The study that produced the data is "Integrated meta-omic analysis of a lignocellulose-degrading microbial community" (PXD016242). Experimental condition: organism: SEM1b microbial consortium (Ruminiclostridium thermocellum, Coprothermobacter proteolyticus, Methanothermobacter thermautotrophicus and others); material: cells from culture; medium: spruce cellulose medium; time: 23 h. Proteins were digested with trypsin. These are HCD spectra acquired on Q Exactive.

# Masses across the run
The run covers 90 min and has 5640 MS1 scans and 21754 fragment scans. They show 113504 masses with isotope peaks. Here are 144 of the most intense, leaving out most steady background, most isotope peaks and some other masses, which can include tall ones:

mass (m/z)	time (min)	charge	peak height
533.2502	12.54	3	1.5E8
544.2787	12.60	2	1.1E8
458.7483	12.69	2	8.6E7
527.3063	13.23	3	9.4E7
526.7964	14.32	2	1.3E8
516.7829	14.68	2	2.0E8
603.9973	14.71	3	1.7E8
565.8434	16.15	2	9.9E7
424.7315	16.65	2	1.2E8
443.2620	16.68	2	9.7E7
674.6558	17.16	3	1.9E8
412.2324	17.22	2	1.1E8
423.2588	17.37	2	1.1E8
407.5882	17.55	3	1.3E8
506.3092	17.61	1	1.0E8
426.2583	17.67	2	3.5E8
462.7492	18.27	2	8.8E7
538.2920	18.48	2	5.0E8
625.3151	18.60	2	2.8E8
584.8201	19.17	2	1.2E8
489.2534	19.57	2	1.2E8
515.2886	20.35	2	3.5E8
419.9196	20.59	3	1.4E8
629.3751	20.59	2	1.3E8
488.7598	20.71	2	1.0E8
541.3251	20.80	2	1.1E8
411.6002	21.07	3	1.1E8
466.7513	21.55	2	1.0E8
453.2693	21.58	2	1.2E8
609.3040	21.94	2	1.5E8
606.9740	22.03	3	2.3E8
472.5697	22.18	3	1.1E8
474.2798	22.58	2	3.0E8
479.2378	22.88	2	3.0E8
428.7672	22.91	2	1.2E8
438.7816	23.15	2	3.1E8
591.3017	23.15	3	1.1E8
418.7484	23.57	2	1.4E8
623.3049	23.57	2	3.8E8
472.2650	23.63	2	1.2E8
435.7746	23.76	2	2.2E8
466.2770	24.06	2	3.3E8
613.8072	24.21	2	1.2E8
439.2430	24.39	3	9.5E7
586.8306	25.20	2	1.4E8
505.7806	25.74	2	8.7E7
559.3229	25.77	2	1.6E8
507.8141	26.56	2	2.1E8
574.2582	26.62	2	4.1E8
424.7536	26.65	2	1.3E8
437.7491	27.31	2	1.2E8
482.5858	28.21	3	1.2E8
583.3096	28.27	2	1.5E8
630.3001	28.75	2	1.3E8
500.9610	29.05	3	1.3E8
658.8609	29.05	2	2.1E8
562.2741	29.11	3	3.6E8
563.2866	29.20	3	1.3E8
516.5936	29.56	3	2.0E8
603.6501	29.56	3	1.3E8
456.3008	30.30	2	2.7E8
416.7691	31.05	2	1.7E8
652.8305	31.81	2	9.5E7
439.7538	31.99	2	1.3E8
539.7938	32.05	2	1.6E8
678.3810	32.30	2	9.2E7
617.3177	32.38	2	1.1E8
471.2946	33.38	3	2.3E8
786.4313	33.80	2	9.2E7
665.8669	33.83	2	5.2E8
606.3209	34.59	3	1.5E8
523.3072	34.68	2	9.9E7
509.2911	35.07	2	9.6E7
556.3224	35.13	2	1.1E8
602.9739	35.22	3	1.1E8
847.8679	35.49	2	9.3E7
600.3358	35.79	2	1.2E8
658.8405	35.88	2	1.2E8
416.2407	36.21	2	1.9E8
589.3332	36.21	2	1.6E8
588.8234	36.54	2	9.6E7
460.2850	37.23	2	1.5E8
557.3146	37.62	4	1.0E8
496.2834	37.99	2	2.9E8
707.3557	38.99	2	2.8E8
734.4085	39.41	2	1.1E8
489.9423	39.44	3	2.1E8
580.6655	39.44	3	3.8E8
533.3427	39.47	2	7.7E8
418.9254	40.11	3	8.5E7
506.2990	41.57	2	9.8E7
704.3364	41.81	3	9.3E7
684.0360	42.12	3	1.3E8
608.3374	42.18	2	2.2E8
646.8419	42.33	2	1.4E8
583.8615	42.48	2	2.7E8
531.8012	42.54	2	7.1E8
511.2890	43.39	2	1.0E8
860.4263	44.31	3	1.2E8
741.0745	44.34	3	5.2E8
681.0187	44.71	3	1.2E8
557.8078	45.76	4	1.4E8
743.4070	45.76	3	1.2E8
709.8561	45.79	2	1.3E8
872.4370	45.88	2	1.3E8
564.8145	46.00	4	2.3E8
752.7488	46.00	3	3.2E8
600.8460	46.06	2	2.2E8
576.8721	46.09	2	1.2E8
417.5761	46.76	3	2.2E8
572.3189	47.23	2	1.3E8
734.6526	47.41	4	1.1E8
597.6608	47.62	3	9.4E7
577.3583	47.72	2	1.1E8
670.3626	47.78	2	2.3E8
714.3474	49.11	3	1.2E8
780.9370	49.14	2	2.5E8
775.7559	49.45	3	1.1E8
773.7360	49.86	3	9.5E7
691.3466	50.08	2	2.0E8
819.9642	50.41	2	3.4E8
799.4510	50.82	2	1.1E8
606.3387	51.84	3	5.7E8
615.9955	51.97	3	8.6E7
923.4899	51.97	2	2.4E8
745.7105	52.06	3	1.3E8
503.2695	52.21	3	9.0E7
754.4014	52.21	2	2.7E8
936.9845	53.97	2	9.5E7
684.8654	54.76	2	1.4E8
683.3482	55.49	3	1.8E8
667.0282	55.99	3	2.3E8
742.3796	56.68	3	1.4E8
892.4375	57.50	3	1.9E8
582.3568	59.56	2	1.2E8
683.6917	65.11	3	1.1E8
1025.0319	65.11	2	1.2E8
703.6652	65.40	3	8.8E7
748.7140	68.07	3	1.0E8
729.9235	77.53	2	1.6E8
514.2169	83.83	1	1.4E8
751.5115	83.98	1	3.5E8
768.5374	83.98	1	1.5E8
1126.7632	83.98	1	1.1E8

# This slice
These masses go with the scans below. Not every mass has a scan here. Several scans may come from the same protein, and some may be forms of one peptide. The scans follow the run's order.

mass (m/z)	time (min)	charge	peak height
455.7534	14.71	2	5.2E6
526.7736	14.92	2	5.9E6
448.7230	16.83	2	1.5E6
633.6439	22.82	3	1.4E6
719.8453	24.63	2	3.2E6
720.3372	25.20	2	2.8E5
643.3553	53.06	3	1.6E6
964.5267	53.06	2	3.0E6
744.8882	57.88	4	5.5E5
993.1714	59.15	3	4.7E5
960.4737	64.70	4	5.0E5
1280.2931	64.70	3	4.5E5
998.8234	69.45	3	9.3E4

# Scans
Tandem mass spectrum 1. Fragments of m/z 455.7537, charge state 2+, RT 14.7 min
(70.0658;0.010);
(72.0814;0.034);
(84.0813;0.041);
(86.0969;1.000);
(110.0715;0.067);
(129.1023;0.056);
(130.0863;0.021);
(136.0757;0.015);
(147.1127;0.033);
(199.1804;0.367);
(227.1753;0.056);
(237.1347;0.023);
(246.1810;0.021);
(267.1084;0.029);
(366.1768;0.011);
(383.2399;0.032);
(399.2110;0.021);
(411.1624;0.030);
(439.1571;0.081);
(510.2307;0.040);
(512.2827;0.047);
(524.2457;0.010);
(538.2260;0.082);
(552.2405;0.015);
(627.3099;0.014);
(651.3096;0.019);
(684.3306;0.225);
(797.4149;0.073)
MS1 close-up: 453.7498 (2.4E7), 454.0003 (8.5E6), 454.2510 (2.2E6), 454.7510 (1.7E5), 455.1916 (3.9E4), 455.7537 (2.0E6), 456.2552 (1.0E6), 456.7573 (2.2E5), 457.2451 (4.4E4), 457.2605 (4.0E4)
Best match: LLGDEHVK
Confidence in the match: 99%
Protein: Phosphopentomutase (deoB, A3DD83, Acetivibrio thermocellus)
Assigned peaks: 72.0814 [immonium V], 84.0813 [immonium K-NH3], 86.0969 [immonium L/I], 110.0715 [immonium H], 129.1023 [y(1)-H2O], 130.0863 [y(1)-NH3], 147.1127 [y(1)], 199.1804 [a(2)], 227.1753 [b(2)], 237.1347 [internal HV], 246.1810 [y(2)], 267.1084 [internal EH], 366.1768 [internal EHV], 383.2399 [y(3)], 399.2110 [y(7)(2+)], 439.1571 [internal GDEH], 512.2827 [y(4)], 627.3099 [y(5)], 684.3306 [y(6)], 797.4149 [y(7)]

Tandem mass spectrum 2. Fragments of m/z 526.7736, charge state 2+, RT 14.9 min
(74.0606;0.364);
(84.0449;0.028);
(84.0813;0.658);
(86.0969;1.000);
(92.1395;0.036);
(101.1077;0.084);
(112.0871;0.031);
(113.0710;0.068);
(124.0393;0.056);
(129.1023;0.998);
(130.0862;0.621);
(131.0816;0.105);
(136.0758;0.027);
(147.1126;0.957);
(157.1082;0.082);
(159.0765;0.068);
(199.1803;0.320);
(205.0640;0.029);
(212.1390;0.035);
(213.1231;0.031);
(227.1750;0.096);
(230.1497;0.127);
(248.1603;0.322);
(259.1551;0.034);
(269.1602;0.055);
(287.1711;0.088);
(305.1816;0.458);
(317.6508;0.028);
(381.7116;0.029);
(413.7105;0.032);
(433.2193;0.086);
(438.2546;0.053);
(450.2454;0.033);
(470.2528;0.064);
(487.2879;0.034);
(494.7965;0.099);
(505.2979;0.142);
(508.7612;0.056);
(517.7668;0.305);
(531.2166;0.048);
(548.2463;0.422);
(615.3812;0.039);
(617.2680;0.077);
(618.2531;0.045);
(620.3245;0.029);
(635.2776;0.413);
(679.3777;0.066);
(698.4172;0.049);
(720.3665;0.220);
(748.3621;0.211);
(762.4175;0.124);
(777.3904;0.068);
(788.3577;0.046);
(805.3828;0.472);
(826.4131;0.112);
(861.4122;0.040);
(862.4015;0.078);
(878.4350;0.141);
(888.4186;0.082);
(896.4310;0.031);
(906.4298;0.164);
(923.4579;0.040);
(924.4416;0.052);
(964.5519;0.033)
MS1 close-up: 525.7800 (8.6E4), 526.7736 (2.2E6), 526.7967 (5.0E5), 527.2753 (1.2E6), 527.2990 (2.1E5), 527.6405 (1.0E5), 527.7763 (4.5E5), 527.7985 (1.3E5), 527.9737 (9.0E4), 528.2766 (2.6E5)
Best match: RFEDSIGTK
Confidence in the match: 99%
Protein: Phosphopentomutase (deoB, A3DD83, Acetivibrio thermocellus)
Assigned peaks: 74.0606 [immonium T], 84.0449 [immonium E-H2O], 84.0813 [immonium K-NH3], 86.0969 [immonium L/I], 101.1077 [immonium K], 112.0871 [immonium R-NH3], 129.1023 [y(1)-H2O], 130.0862 [y(1)-NH3], 131.0816 [internal GT-CO], 147.1126 [y(1)], 159.0765 [internal GT], 230.1497 [y(2)-H2O], 248.1603 [y(2)], 287.1711 [y(3)-H2O], 305.1816 [y(3)], 433.2193 [b(3)], 487.2879 [y(5)-H2O], 505.2979 [y(5)], 517.7668 [precursor-H2O(2+)], 531.2166 [b(4)-NH3], 548.2463 [b(4)], 617.2680 [b(5)-H2O], 618.2531 [b(5)-NH3], 620.3245 [y(6)], 635.2776 [b(5)], 720.3665 [a(6)], 748.3621 [b(6)], 777.3904 [a(7)], 788.3577 [b(7)-NH3], 805.3828 [b(7)], 878.4350 [a(8)], 888.4186 [b(8)-H2O], 896.4310 [y(8)], 906.4298 [b(8)]

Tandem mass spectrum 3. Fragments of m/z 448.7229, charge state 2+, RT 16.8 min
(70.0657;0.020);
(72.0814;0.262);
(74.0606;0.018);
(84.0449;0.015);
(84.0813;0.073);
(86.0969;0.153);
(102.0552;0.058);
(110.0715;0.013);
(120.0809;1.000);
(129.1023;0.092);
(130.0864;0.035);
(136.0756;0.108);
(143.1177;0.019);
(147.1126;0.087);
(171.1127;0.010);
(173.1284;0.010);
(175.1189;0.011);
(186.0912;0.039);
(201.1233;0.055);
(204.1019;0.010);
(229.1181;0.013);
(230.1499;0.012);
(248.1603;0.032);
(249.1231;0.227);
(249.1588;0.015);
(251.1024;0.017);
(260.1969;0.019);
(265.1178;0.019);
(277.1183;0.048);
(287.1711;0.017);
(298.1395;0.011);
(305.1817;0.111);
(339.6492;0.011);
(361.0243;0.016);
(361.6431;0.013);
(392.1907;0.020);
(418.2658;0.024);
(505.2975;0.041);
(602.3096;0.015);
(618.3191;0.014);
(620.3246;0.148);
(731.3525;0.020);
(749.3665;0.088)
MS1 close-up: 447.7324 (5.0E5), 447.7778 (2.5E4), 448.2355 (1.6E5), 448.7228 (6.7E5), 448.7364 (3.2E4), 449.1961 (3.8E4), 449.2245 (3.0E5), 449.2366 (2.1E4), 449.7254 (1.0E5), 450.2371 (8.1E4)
Against scan 2, the neutral mass is about 156.10 Da lighter. Shared peaks include scan 2's y(1), y(2), y(3), y(5) and y(6). Moved by the same mass: that scan's b(3) to 277.1183 (b(2) here).
Best match: FEDSIGTK
Confidence in the match: 99%
Protein: Phosphopentomutase (deoB, A3DD83, Acetivibrio thermocellus)
Assigned peaks: 74.0606 [immonium T], 84.0449 [immonium E-H2O], 84.0813 [immonium K-NH3], 86.0969 [immonium L/I], 102.0552 [immonium E], 120.0809 [immonium F], 129.1023 [y(1)-H2O], 130.0864 [y(1)-NH3], 143.1177 [internal IG-CO], 147.1126 [y(1)], 171.1127 [internal IG], 201.1233 [y(4)-NH3(2+)], 230.1499 [y(2)-H2O], 248.1603 [y(2)], 249.1231 [a(2)], 277.1183 [b(2)], 287.1711 [y(3)-H2O], 305.1817 [y(3)], 418.2658 [y(4)], 505.2975 [y(5)], 602.3096 [y(6)-H2O], 620.3246 [y(6)], 731.3525 [y(7)-H2O], 749.3665 [y(7)]

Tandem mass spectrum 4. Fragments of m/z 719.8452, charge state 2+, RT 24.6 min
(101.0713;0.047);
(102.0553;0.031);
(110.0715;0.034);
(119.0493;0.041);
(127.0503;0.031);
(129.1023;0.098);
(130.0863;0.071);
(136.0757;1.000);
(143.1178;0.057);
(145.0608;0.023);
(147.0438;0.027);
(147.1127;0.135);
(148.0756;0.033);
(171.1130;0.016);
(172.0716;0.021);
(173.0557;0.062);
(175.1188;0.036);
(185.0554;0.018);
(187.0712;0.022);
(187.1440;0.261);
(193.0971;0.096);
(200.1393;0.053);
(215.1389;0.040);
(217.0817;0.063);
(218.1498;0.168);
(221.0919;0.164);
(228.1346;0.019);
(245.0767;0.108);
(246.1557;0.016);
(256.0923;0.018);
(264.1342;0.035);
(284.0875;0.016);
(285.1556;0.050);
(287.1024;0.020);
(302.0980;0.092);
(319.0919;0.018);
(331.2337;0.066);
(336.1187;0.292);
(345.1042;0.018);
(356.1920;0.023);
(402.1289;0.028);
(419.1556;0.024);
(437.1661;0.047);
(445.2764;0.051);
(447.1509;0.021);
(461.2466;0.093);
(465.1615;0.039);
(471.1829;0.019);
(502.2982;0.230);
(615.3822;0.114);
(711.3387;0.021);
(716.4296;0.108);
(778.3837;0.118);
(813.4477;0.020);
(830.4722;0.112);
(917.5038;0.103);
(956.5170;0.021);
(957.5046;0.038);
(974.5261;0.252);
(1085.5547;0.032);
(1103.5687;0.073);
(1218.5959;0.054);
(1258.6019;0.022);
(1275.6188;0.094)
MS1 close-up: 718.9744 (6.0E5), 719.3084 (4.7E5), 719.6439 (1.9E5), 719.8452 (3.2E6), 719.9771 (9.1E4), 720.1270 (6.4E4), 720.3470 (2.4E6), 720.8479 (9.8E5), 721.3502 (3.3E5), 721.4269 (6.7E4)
Best match: YGDEGSNTLGNIAK
Confidence in the match: 99%
Protein: Phosphopentomutase (deoB, A3DD83, Acetivibrio thermocellus)
Assigned peaks: 102.0553 [immonium E], 127.0503 [internal GS-H2O], 129.1023 [y(1)-H2O], 130.0863 [y(1)-NH3], 136.0757 [immonium Y], 143.1178 [internal LG-CO], 145.0608 [internal GS], 147.1127 [y(1)], 171.1130 [internal LG], 172.0716 [internal GN], 173.0557 [internal GD], 187.0712 [internal EG], 187.1440 [internal TL-CO], 193.0971 [a(2)], 200.1393 [y(2)-H2O], 215.1389 [internal TL], 217.0817 [internal DE-CO], 218.1498 [y(2)], 221.0919 [b(2)], 228.1346 [internal NI], 245.0767 [internal DE], 284.0875 [internal GDE-H2O], 285.1556 [internal LGN], 302.0980 [internal GDE], 331.2337 [y(3)], 336.1187 [b(3)], 356.1920 [internal GNIA], 437.1661 [a(4)], 445.2764 [y(4)], 447.1509 [b(4)-H2O], 465.1615 [b(4)], 502.2982 [y(5)], 615.3822 [y(6)], 716.4296 [y(7)], 813.4477 [y(8)-NH3], 830.4722 [y(8)], 917.5038 [y(9)], 956.5170 [y(10)-H2O], 957.5046 [y(10)-NH3], 974.5261 [y(10)], 1085.5547 [y(11)-H2O], 1103.5687 [y(11)], 1218.5959 [y(12)], 1275.6188 [y(13)]

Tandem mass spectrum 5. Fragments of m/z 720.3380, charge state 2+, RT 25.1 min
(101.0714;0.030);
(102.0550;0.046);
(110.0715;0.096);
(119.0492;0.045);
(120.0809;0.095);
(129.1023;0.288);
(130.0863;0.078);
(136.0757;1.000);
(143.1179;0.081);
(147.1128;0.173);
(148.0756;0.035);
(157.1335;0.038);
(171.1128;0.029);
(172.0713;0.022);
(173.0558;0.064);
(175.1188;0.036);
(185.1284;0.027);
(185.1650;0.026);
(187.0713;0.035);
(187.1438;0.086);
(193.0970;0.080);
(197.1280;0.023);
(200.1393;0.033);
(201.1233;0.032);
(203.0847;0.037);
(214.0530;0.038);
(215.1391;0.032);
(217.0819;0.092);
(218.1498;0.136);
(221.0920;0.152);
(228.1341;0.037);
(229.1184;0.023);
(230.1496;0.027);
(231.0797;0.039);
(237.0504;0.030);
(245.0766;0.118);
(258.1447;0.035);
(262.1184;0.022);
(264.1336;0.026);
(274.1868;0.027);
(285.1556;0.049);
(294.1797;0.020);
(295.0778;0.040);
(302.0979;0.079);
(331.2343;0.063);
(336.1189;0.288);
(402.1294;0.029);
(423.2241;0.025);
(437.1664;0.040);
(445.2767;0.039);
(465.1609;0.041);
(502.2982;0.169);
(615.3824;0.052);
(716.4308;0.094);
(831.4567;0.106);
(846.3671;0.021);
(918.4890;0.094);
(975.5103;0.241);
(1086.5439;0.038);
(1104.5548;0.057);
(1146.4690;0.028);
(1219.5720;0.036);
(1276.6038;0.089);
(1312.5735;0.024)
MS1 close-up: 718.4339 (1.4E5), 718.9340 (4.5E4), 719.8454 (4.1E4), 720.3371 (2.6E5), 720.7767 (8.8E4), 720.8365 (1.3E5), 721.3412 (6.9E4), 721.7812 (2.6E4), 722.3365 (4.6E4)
Compared with scan 4, the neutral mass is about 0.99 Da heavier. Shared peaks include that scan's b(4), y(1), y(2), y(3), y(4), y(5), y(6) and y(7). Moved by the same mass: that scan's y(8) to 831.4567, y(9) to 918.4890, y(10) to 975.5103, y(11) to 1104.5548, y(12) to 1219.5720.
Best match: YGDEGSN[Deamidated]TLGNIAK
Confidence in the match: 99%
Protein: Phosphopentomutase (deoB, A3DD83, Acetivibrio thermocellus)
Assigned peaks: 102.0550 [immonium E], 129.1023 [y(1)-H2O], 130.0863 [y(1)-NH3], 136.0757 [immonium Y], 143.1179 [internal LG-CO], 147.1128 [y(1)], 157.1335 [internal IA-CO], 171.1128 [internal LG], 172.0713 [internal GN], 173.0558 [internal GD], 185.1284 [internal IA], 187.0713 [internal EG], 187.1438 [internal TL-CO], 193.0970 [a(2)], 197.1280 [internal TL-H2O], 200.1393 [y(2)-H2O], 201.1233 [y(2)-NH3], 215.1391 [internal TL], 217.0819 [internal N[Deamidated]T], 218.1498 [y(2)], 221.0920 [b(2)], 228.1341 [internal NI], 245.0766 [internal DE], 285.1556 [internal LGN], 302.0979 [internal GDE], 331.2343 [y(3)], 336.1189 [b(3)], 437.1664 [a(4)], 445.2767 [y(4)], 465.1609 [b(4)], 502.2982 [y(5)], 615.3824 [y(6)], 716.4308 [y(7)], 831.4567 [y(8)], 918.4890 [y(9)], 975.5103 [y(10)], 1086.5439 [y(11)-H2O], 1104.5548 [y(11)], 1219.5720 [y(12)], 1276.6038 [y(13)]

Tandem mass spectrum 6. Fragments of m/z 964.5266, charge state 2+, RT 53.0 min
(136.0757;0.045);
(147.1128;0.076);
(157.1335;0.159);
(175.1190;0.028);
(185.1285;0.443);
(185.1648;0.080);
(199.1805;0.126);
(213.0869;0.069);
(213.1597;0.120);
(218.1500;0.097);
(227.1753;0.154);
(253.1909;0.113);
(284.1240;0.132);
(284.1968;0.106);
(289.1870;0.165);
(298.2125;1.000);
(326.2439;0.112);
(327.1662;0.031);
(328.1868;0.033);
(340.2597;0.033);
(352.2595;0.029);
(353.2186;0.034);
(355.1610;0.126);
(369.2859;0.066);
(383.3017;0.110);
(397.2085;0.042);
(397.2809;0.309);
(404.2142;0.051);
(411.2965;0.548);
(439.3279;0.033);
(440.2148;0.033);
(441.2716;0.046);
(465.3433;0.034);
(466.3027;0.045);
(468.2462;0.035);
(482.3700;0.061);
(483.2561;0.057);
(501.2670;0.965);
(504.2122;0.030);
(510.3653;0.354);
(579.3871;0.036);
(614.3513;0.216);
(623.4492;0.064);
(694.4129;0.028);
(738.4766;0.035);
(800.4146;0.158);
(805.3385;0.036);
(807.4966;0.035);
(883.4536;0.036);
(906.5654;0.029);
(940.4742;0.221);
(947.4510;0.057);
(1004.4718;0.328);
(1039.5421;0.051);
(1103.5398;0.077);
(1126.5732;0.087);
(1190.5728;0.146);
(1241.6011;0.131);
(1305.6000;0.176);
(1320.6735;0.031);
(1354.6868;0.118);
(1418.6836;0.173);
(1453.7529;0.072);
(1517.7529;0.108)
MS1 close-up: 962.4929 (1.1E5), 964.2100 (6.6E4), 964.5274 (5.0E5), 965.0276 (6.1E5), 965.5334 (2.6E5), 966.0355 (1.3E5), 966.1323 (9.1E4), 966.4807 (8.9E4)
Best match: AIIIVLDSVGM[Oxidation]GELPDAAK
Confidence in the match: 99%
Protein: Phosphopentomutase (deoB, A3DD83, Acetivibrio thermocellus)
Assigned peaks: 147.1128 [y(1)], 157.1335 [a(2)], 185.1285 [b(2)], 185.1648 [internal IV-CO], 199.1805 [internal II-CO], 213.0869 [internal PD], 213.1597 [internal IV], 218.1500 [y(2)], 227.1753 [internal II], 284.1240 [internal PDA], 289.1870 [y(3)], 298.2125 [b(3)], 326.2439 [internal IIV], 328.1868 [internal VLD], 340.2597 [internal III], 355.1610 [internal PDAA], 383.3017 [a(4)], 397.2085 [internal GELP], 404.2142 [y(4)], 411.2965 [b(4)], 439.3279 [internal IIIV], 441.2716 [internal IVLD], 482.3700 [a(5)], 483.2561 [y(5)-H2O], 501.2670 [y(5)], 510.3653 [b(5)], 614.3513 [y(6)], 623.4492 [b(6)], 738.4766 [b(7)], 800.4146 [y(8)], 807.4966 [b(8)-H2O], 883.4536 [y(9)-CH4SO], 906.5654 [b(9)-H2O], 940.4742 [y(10)-CH4SO], 947.4510 [y(9)], 1004.4718 [y(10)], 1039.5421 [y(11)-CH4SO], 1103.5398 [y(11)], 1126.5732 [y(12)-CH4SO], 1190.5728 [y(12)], 1241.6011 [y(13)-CH4SO], 1305.6000 [y(13)], 1354.6868 [y(14)-CH4SO], 1418.6836 [y(14)], 1453.7529 [y(15)-CH4SO], 1517.7529 [y(15)]

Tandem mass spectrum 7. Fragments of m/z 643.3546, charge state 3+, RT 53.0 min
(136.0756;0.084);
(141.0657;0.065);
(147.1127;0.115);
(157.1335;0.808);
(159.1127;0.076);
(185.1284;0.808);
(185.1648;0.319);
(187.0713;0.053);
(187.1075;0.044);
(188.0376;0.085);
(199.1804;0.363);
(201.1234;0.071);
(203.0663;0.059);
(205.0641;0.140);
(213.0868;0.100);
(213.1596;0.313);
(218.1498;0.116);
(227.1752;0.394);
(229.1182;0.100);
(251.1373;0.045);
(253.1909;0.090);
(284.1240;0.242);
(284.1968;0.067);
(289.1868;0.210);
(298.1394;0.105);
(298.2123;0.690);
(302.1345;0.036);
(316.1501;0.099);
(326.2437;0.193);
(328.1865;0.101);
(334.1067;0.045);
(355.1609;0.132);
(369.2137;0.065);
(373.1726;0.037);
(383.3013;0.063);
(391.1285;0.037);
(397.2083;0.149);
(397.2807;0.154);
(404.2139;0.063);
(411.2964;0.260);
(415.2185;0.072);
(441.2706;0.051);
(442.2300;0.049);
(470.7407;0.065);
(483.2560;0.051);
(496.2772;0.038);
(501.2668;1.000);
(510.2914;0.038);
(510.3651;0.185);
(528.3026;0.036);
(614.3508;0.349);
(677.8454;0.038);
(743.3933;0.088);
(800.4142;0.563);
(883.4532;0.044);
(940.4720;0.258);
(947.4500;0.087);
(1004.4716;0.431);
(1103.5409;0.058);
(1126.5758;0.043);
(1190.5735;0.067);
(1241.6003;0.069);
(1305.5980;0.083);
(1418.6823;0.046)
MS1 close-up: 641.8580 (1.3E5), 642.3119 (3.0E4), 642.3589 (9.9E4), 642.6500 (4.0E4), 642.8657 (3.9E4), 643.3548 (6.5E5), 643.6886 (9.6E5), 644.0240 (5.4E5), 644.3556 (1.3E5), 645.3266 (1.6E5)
Same neutral mass as scan 6, in a different charge state and at about the same time. Recurring here: that scan's y(6), y(8), y(9), y(10), y(11), y(12), y(13) and y(14).
Best match: AIIIVLDSVGM[Oxidation]GELPDAAK
Confidence in the match: 99%
Protein: Phosphopentomutase (deoB, A3DD83, Acetivibrio thermocellus)
Assigned peaks: 147.1127 [y(1)], 157.1335 [a(2)], 159.1127 [internal SV-CO], 185.1284 [b(2)], 185.1648 [internal IV-CO], 187.0713 [internal GE], 187.1075 [internal SV], 199.1804 [internal II-CO], 201.1234 [y(2)-NH3], 203.0663 [internal DS], 205.0641 [internal GM[Oxidation]], 213.0868 [internal PD], 213.1596 [internal IV], 218.1498 [y(2)], 227.1752 [internal II], 229.1182 [internal LD], 251.1373 [y(5)(2+)], 284.1240 [internal PDA], 289.1868 [y(3)], 298.1394 [internal LDS-H2O], 298.2123 [b(3)], 302.1345 [internal DSV], 316.1501 [internal LDS], 326.2437 [internal IIV], 328.1865 [internal VLD], 334.1067 [internal M[Oxidation]GE], 355.1609 [internal PDAA], 383.3013 [a(4)], 391.1285 [internal GM[Oxidation]GE], 397.2083 [internal GELP], 404.2139 [y(4)], 411.2964 [b(4)], 415.2185 [internal VLDS], 441.2706 [internal IVLD], 483.2560 [y(5)-H2O], 501.2668 [y(5)], 510.3651 [b(5)], 614.3508 [y(6)], 743.3933 [y(7)], 800.4142 [y(8)], 883.4532 [y(9)-CH4SO], 940.4720 [y(10)-CH4SO], 947.4500 [y(9)], 1004.4716 [y(10)], 1103.5409 [y(11)], 1126.5758 [y(12)-CH4SO], 1190.5735 [y(12)], 1241.6003 [y(13)-CH4SO], 1305.5980 [y(13)], 1418.6823 [y(14)]

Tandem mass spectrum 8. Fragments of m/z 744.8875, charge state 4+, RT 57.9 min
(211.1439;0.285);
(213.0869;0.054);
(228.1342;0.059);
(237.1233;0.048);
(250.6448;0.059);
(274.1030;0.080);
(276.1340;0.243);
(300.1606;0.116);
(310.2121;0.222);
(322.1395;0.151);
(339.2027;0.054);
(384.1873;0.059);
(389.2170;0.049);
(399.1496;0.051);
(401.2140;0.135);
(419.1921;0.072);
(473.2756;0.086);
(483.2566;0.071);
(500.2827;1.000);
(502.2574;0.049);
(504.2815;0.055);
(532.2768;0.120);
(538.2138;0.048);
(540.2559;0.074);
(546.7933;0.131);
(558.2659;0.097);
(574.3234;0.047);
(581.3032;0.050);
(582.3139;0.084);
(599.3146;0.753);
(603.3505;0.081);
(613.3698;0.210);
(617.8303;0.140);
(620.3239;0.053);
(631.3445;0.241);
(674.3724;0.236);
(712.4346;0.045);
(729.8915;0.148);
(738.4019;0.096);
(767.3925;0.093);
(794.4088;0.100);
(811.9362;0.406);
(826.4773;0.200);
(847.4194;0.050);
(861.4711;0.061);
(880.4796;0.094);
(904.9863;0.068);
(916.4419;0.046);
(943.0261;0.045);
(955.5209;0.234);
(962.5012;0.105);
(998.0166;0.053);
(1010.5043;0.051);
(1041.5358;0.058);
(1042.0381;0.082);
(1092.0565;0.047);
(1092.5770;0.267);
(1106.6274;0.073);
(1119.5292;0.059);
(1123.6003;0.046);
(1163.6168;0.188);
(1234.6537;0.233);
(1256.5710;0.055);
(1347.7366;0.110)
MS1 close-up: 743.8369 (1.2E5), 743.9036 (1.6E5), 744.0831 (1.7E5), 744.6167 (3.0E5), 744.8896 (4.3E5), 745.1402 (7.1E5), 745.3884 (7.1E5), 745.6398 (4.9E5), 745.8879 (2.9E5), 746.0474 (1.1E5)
Best match: TGYPIVYTSADSVFQIAAHENVIPVER
Confidence in the match: 99%
Protein: Phosphopentomutase (deoB, A3DD83, Acetivibrio thermocellus)
Assigned peaks: 211.1439 [internal PI], 250.6448 [y(4)(2+)], 274.1030 [internal SAD], 276.1340 [internal FQ], 310.2121 [internal PIV], 322.1395 [b(3)], 389.2170 [internal FQI], 419.1921 [b(4)], 473.2756 [internal YPIV], 483.2566 [y(4)-NH3], 500.2827 [y(4)], 504.2815 [a(5)], 532.2768 [b(5)], 546.7933 [y(9)(2+)], 574.3234 [internal PIVYT], 582.3139 [y(10)(2+)], 603.3505 [a(6)], 613.3698 [y(5)], 617.8303 [y(11)(2+)], 631.3445 [b(6)], 674.3724 [y(12)(2+)], 712.4346 [y(6)], 729.8915 [y(13)-NH3(2+)], 738.4019 [y(13)(2+)], 794.4088 [b(7)], 811.9362 [y(14)(2+)], 826.4773 [y(7)], 861.4711 [y(15)(2+)], 904.9863 [y(16)(2+)], 955.5209 [y(8)], 962.5012 [y(17)(2+)], 998.0166 [y(18)(2+)], 1041.5358 [y(19)(2+)], 1042.0381 [y(19)(2+) 13C], 1092.0565 [y(20)(2+)], 1092.5770 [y(9)], 1163.6168 [y(10)], 1234.6537 [y(11)], 1347.7366 [y(12)]

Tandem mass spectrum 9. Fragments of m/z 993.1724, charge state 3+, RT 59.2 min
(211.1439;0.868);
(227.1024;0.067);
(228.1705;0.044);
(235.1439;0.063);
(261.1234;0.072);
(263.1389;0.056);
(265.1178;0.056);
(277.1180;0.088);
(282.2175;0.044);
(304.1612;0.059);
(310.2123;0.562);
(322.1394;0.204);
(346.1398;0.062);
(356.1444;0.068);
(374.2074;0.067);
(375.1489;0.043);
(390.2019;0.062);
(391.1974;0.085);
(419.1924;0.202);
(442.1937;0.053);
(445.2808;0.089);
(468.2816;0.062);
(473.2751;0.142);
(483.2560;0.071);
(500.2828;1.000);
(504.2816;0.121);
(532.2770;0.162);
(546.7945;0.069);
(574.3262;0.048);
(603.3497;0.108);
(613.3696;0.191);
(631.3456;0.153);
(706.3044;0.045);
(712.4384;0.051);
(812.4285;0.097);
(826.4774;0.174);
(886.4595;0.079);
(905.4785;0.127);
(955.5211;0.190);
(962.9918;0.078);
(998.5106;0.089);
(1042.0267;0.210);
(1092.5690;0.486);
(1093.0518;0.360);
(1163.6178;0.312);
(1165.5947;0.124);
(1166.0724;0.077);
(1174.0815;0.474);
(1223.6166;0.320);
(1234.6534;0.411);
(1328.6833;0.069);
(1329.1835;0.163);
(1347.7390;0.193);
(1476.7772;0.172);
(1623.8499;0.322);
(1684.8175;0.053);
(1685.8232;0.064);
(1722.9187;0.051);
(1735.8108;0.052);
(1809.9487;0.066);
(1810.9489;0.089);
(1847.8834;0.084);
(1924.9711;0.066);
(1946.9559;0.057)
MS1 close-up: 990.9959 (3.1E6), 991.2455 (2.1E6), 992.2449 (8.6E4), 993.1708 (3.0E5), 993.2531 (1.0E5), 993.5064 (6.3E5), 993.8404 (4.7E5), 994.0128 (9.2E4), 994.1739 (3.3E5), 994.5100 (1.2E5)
Compared with scan 8, this peptide measures about 0.97 Da heavier. Shared peaks include that scan's y(5), y(6), y(7), y(8), y(9)(2+), y(10), y(11) and y(12). Moved by the same mass, divided by the ion's charge: scan 8's y(14)(2+) to 812.4285, y(16)(2+) to 905.4785, y(17)(2+) to 962.9918, y(18)(2+) to 998.5106, y(19)(2+) to 1042.0267.
Best match: TGYPIVYTSADSVFQ[Deamidated]IAAHENVIPVER
Confidence in the match: 99%
Protein: Phosphopentomutase (deoB, A3DD83, Acetivibrio thermocellus)
Assigned peaks: 211.1439 [internal PI], 235.1439 [internal VY-CO], 261.1234 [internal YP], 263.1389 [internal VY], 265.1178 [internal YT], 277.1180 [internal FQ[Deamidated]], 304.1612 [y(2)], 310.2123 [internal PIV], 322.1394 [b(3)], 374.2074 [internal YPI], 375.1489 [internal TSAD], 390.2019 [internal FQ[Deamidated]I], 391.1974 [a(4)], 419.1924 [b(4)], 473.2751 [internal YPIV], 483.2560 [y(4)-NH3], 500.2828 [y(4)], 504.2816 [a(5)], 532.2770 [b(5)], 546.7945 [y(9)(2+)], 574.3262 [internal PIVYT], 603.3497 [a(6)], 613.3696 [y(5)], 631.3456 [b(6)], 712.4384 [y(6)], 812.4285 [y(14)(2+)], 826.4774 [y(7)], 905.4785 [y(16)(2+)], 955.5211 [y(8)], 962.9918 [y(17)(2+)], 998.5106 [y(18)(2+)], 1042.0267 [y(19)(2+)], 1163.6178 [y(10)], 1174.0815 [y(21)(2+)], 1223.6166 [y(22)(2+)], 1234.6534 [y(11)], 1328.6833 [y(24)(2+)], 1329.1835 [y(24)(2+) 13C], 1347.7390 [y(12)], 1476.7772 [y(13)], 1623.8499 [y(14)], 1722.9187 [y(15)], 1809.9487 [y(16)], 1810.9489 [y(16) 13C], 1924.9711 [y(17)]

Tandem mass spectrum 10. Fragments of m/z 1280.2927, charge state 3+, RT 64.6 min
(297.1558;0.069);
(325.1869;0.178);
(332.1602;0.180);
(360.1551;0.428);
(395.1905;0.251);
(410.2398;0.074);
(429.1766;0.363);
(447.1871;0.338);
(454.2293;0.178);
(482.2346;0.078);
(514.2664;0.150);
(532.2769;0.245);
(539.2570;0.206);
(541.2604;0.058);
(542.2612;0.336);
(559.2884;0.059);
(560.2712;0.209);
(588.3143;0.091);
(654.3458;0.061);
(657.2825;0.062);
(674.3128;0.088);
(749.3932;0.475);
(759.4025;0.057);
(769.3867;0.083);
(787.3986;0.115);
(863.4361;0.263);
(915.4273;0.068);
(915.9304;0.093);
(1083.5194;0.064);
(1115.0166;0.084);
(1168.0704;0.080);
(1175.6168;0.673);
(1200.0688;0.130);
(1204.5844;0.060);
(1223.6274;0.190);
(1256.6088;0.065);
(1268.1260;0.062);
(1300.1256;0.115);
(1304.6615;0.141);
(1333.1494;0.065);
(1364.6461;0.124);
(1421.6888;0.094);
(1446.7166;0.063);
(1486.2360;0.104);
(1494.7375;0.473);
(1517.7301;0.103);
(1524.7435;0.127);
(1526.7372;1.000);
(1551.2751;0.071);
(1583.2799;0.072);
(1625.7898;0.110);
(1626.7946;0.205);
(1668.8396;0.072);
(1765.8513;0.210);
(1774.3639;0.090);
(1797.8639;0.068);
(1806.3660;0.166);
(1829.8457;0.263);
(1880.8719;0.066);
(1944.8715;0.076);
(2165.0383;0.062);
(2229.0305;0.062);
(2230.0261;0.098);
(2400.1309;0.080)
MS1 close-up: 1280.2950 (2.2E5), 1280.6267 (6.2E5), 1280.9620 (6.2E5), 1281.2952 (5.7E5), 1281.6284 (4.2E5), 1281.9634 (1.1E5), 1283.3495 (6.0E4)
Best match: NLPDFSLPNLESLGLGNIDGM[Oxidation]TGYEPSKNPLGSYGR
Confidence in the match: 99%
Protein: Phosphopentomutase (deoB, A3DD83, Acetivibrio thermocellus)
Assigned peaks: 325.1869 [b(3)], 360.1551 [internal PDF], 447.1871 [internal PDFS], 454.2293 [internal PNLE], 482.2346 [y(4)], 539.2570 [y(5)], 541.2604 [internal PNLES], 560.2712 [internal PDFSL], 588.3143 [y(11)(2+)], 654.3458 [internal PNLESL], 657.2825 [b(6)-NH3], 674.3128 [b(6)], 749.3932 [y(7)], 759.4025 [a(7)], 769.3867 [b(7)-H2O], 787.3986 [b(7)], 863.4361 [y(8)], 915.4273 [y(17)(2+)], 915.9304 [y(17)(2+) 13C], 1115.0166 [y(21)(2+)], 1168.0704 [y(23)-CH4SO(2+)], 1175.6168 [y(11)], 1200.0688 [y(23)(2+)], 1204.5844 [y(34)(3+)], 1256.6088 [y(24)(2+)], 1268.1260 [y(25)-CH4SO(2+)], 1300.1256 [y(25)(2+)], 1304.6615 [y(12)], 1364.6461 [y(26)(2+)], 1494.7375 [y(29)-CH4SO(2+)], 1517.7301 [y(29)-H2O(2+)], 1524.7435 [y(14)], 1526.7372 [y(29)(2+)], 1551.2751 [y(30)-CH4SO(2+)], 1583.2799 [y(30)(2+)], 1625.7898 [y(15)], 1626.7946 [y(31)(2+)], 1765.8513 [y(17)-CH4SO], 1774.3639 [y(34)-CH4SO(2+)], 1797.8639 [y(34)-NH3(2+)], 1806.3660 [y(34)(2+)], 1829.8457 [y(17)], 1880.8719 [y(18)-CH4SO], 1944.8715 [y(18)], 2229.0305 [y(21)], 2230.0261 [y(21) 13C]

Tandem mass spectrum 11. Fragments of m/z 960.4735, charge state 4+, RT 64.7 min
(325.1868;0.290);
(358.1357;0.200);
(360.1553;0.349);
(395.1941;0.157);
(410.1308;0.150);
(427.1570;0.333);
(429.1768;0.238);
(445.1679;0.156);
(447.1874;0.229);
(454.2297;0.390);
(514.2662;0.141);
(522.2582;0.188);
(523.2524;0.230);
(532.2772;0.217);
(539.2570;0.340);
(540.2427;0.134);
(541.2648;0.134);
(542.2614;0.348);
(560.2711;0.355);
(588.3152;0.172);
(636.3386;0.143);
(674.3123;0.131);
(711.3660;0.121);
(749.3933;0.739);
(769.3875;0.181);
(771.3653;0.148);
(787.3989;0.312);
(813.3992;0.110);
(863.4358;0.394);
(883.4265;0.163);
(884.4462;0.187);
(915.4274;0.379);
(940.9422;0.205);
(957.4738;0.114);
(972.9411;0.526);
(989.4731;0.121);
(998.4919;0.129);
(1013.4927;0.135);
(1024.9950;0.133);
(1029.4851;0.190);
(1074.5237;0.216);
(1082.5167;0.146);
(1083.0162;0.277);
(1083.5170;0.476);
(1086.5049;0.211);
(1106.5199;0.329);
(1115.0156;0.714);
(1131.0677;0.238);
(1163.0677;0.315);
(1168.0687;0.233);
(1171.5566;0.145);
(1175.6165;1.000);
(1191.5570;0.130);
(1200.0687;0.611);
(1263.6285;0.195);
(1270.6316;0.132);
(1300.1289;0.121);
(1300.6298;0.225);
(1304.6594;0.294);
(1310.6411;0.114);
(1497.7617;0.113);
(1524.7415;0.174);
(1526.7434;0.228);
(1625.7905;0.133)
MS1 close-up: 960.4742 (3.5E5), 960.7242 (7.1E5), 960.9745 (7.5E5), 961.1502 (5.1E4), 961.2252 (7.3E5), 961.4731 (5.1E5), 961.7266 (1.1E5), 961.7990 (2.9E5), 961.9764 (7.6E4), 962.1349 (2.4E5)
Same neutral mass as scan 10, in a different charge state and at about the same time. Shared peaks include that scan's y(12), y(14), y(15), y(17)(2+), y(21)(2+), y(23)(2+), y(25)(2+) and y(29)(2+).
Best match: NLPDFSLPNLESLGLGNIDGM[Oxidation]TGYEPSKNPLGSYGR
Confidence in the match: 99%
Protein: Phosphopentomutase (deoB, A3DD83, Acetivibrio thermocellus)
Assigned peaks: 325.1868 [b(3)], 360.1553 [internal PDF], 447.1874 [internal PDFS], 454.2297 [internal PNLE], 539.2570 [y(5)], 541.2648 [internal PNLES], 560.2711 [internal PDFSL], 588.3152 [y(11)(2+)], 674.3123 [b(6)], 749.3933 [y(7)], 769.3875 [b(7)-H2O], 787.3989 [b(7)], 813.3992 [y(15)(2+)], 863.4358 [y(8)], 883.4265 [y(17)-CH4SO(2+)], 884.4462 [b(8)], 915.4274 [y(17)(2+)], 940.9422 [y(18)-CH4SO(2+)], 972.9411 [y(18)(2+)], 998.4919 [b(9)], 1029.4851 [y(19)(2+)], 1083.0162 [y(21)-CH4SO(2+)], 1083.5170 [y(21)-CH4SO(2+) 13C], 1086.5049 [y(20)(2+)], 1115.0156 [y(21)(2+)], 1168.0687 [y(23)-CH4SO(2+)], 1171.5566 [y(22)(2+)], 1175.6165 [y(11)], 1191.5570 [y(23)-NH3(2+)], 1200.0687 [y(23)(2+)], 1300.1289 [y(25)(2+)], 1300.6298 [y(25)(2+) 13C], 1304.6594 [y(12)], 1497.7617 [b(14)], 1524.7415 [y(14)], 1526.7434 [y(29)(2+)], 1625.7905 [y(15)]

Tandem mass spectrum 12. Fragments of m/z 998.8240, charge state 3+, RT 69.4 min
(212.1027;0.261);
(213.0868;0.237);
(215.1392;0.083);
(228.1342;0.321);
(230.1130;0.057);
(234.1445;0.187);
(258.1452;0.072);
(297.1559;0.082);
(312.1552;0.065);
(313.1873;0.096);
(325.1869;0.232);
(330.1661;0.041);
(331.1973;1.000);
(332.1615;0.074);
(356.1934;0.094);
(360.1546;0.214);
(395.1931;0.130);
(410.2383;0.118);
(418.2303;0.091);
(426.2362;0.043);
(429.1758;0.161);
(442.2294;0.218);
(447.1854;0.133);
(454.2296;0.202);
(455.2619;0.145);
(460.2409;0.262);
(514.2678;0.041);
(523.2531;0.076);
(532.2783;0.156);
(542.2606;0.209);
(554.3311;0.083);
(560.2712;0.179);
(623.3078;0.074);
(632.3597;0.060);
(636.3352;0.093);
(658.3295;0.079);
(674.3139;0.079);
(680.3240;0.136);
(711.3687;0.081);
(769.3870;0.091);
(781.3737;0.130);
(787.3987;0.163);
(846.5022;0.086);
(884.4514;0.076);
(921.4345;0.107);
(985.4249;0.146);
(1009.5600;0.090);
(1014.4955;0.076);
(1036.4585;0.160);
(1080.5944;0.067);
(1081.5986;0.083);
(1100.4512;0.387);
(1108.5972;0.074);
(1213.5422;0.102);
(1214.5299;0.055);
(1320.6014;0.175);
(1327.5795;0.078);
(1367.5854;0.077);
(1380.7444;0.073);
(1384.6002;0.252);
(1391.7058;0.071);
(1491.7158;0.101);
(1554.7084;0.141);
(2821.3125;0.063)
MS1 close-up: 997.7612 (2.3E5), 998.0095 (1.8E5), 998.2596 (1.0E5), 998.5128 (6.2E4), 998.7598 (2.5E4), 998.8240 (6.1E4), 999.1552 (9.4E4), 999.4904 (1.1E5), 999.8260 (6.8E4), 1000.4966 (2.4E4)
Compared with scan 10, this peptide measures about 844.41 Da lighter. Recurring here: that scan's b(3), b(6) and b(7). Moved by the same mass: scan 10's y(14) to 680.3240 (y(6) here), y(15) to 781.3737 (y(7) here), y(17) to 985.4249 (y(9) here), y(18) to 1100.4512 (y(10) here), y(21) to 1384.6002 (y(13) here).
Best match: NLPDFSLPNLESLGLGNIDGM[Oxidation]TGYEPSK
Confidence in the match: 99%
Protein: Phosphopentomutase (deoB, A3DD83, Acetivibrio thermocellus)
Assigned peaks: 212.1027 [internal PN], 213.0868 [internal PD], 228.1342 [b(2)], 234.1445 [y(2)], 258.1452 [internal SLG], 312.1552 [y(5)(2+)], 313.1873 [y(3)-H2O], 325.1869 [b(3)], 330.1661 [internal LES], 331.1973 [y(3)], 360.1546 [internal PDF], 442.2294 [y(4)-H2O], 447.1854 [internal PDFS], 454.2296 [internal PNLE], 460.2409 [y(4)], 560.2712 [internal PDFSL], 623.3078 [y(5)], 674.3139 [b(6)], 680.3240 [y(6)], 769.3870 [b(7)-H2O], 781.3737 [y(7)], 787.3987 [b(7)], 884.4514 [b(8)], 921.4345 [y(9)-CH4SO], 985.4249 [y(9)], 1036.4585 [y(10)-CH4SO], 1100.4512 [y(10)], 1213.5422 [y(11)], 1320.6014 [y(13)-CH4SO], 1327.5795 [y(12)], 1367.5854 [y(13)-NH3], 1384.6002 [y(13)], 1554.7084 [y(15)]

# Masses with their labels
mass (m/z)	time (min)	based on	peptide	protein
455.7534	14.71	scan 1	LLGDEHVK	deoB
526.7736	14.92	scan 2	RFEDSIGTK	deoB
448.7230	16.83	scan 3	FEDSIGTK	deoB
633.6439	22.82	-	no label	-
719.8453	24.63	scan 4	YGDEGSNTLGNIAK	deoB
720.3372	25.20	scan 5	YGDEGSN[Deamidated]TLGNIAK	deoB
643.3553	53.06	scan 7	AIIIVLDSVGM[Oxidation]GELPDAAK	deoB
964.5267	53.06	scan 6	AIIIVLDSVGM[Oxidation]GELPDAAK	deoB
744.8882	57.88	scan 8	TGYPIVYTSADSVFQIAAHENVIPVER	deoB
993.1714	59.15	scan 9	TGYPIVYTSADSVFQ[Deamidated]IAAHENVIPVER	deoB
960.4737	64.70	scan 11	NLPDFSLPNLESLGLGNIDGM[Oxidation]TGYEPSKNPLGSYGR	deoB
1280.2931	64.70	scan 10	NLPDFSLPNLESLGLGNIDGM[Oxidation]TGYEPSKNPLGSYGR	deoB
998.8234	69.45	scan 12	NLPDFSLPNLESLGLGNIDGM[Oxidation]TGYEPSK	deoB

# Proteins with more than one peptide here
- Scans 1, 2, 3, 4, 5, 6, 7, 8, 9, 10, 11 and 12: 8 peptides of Phosphopentomutase (deoB, A3DD83, Acetivibrio thermocellus). These scans cover residues 4-72, 112-120 and 135-169 of its 388 residues.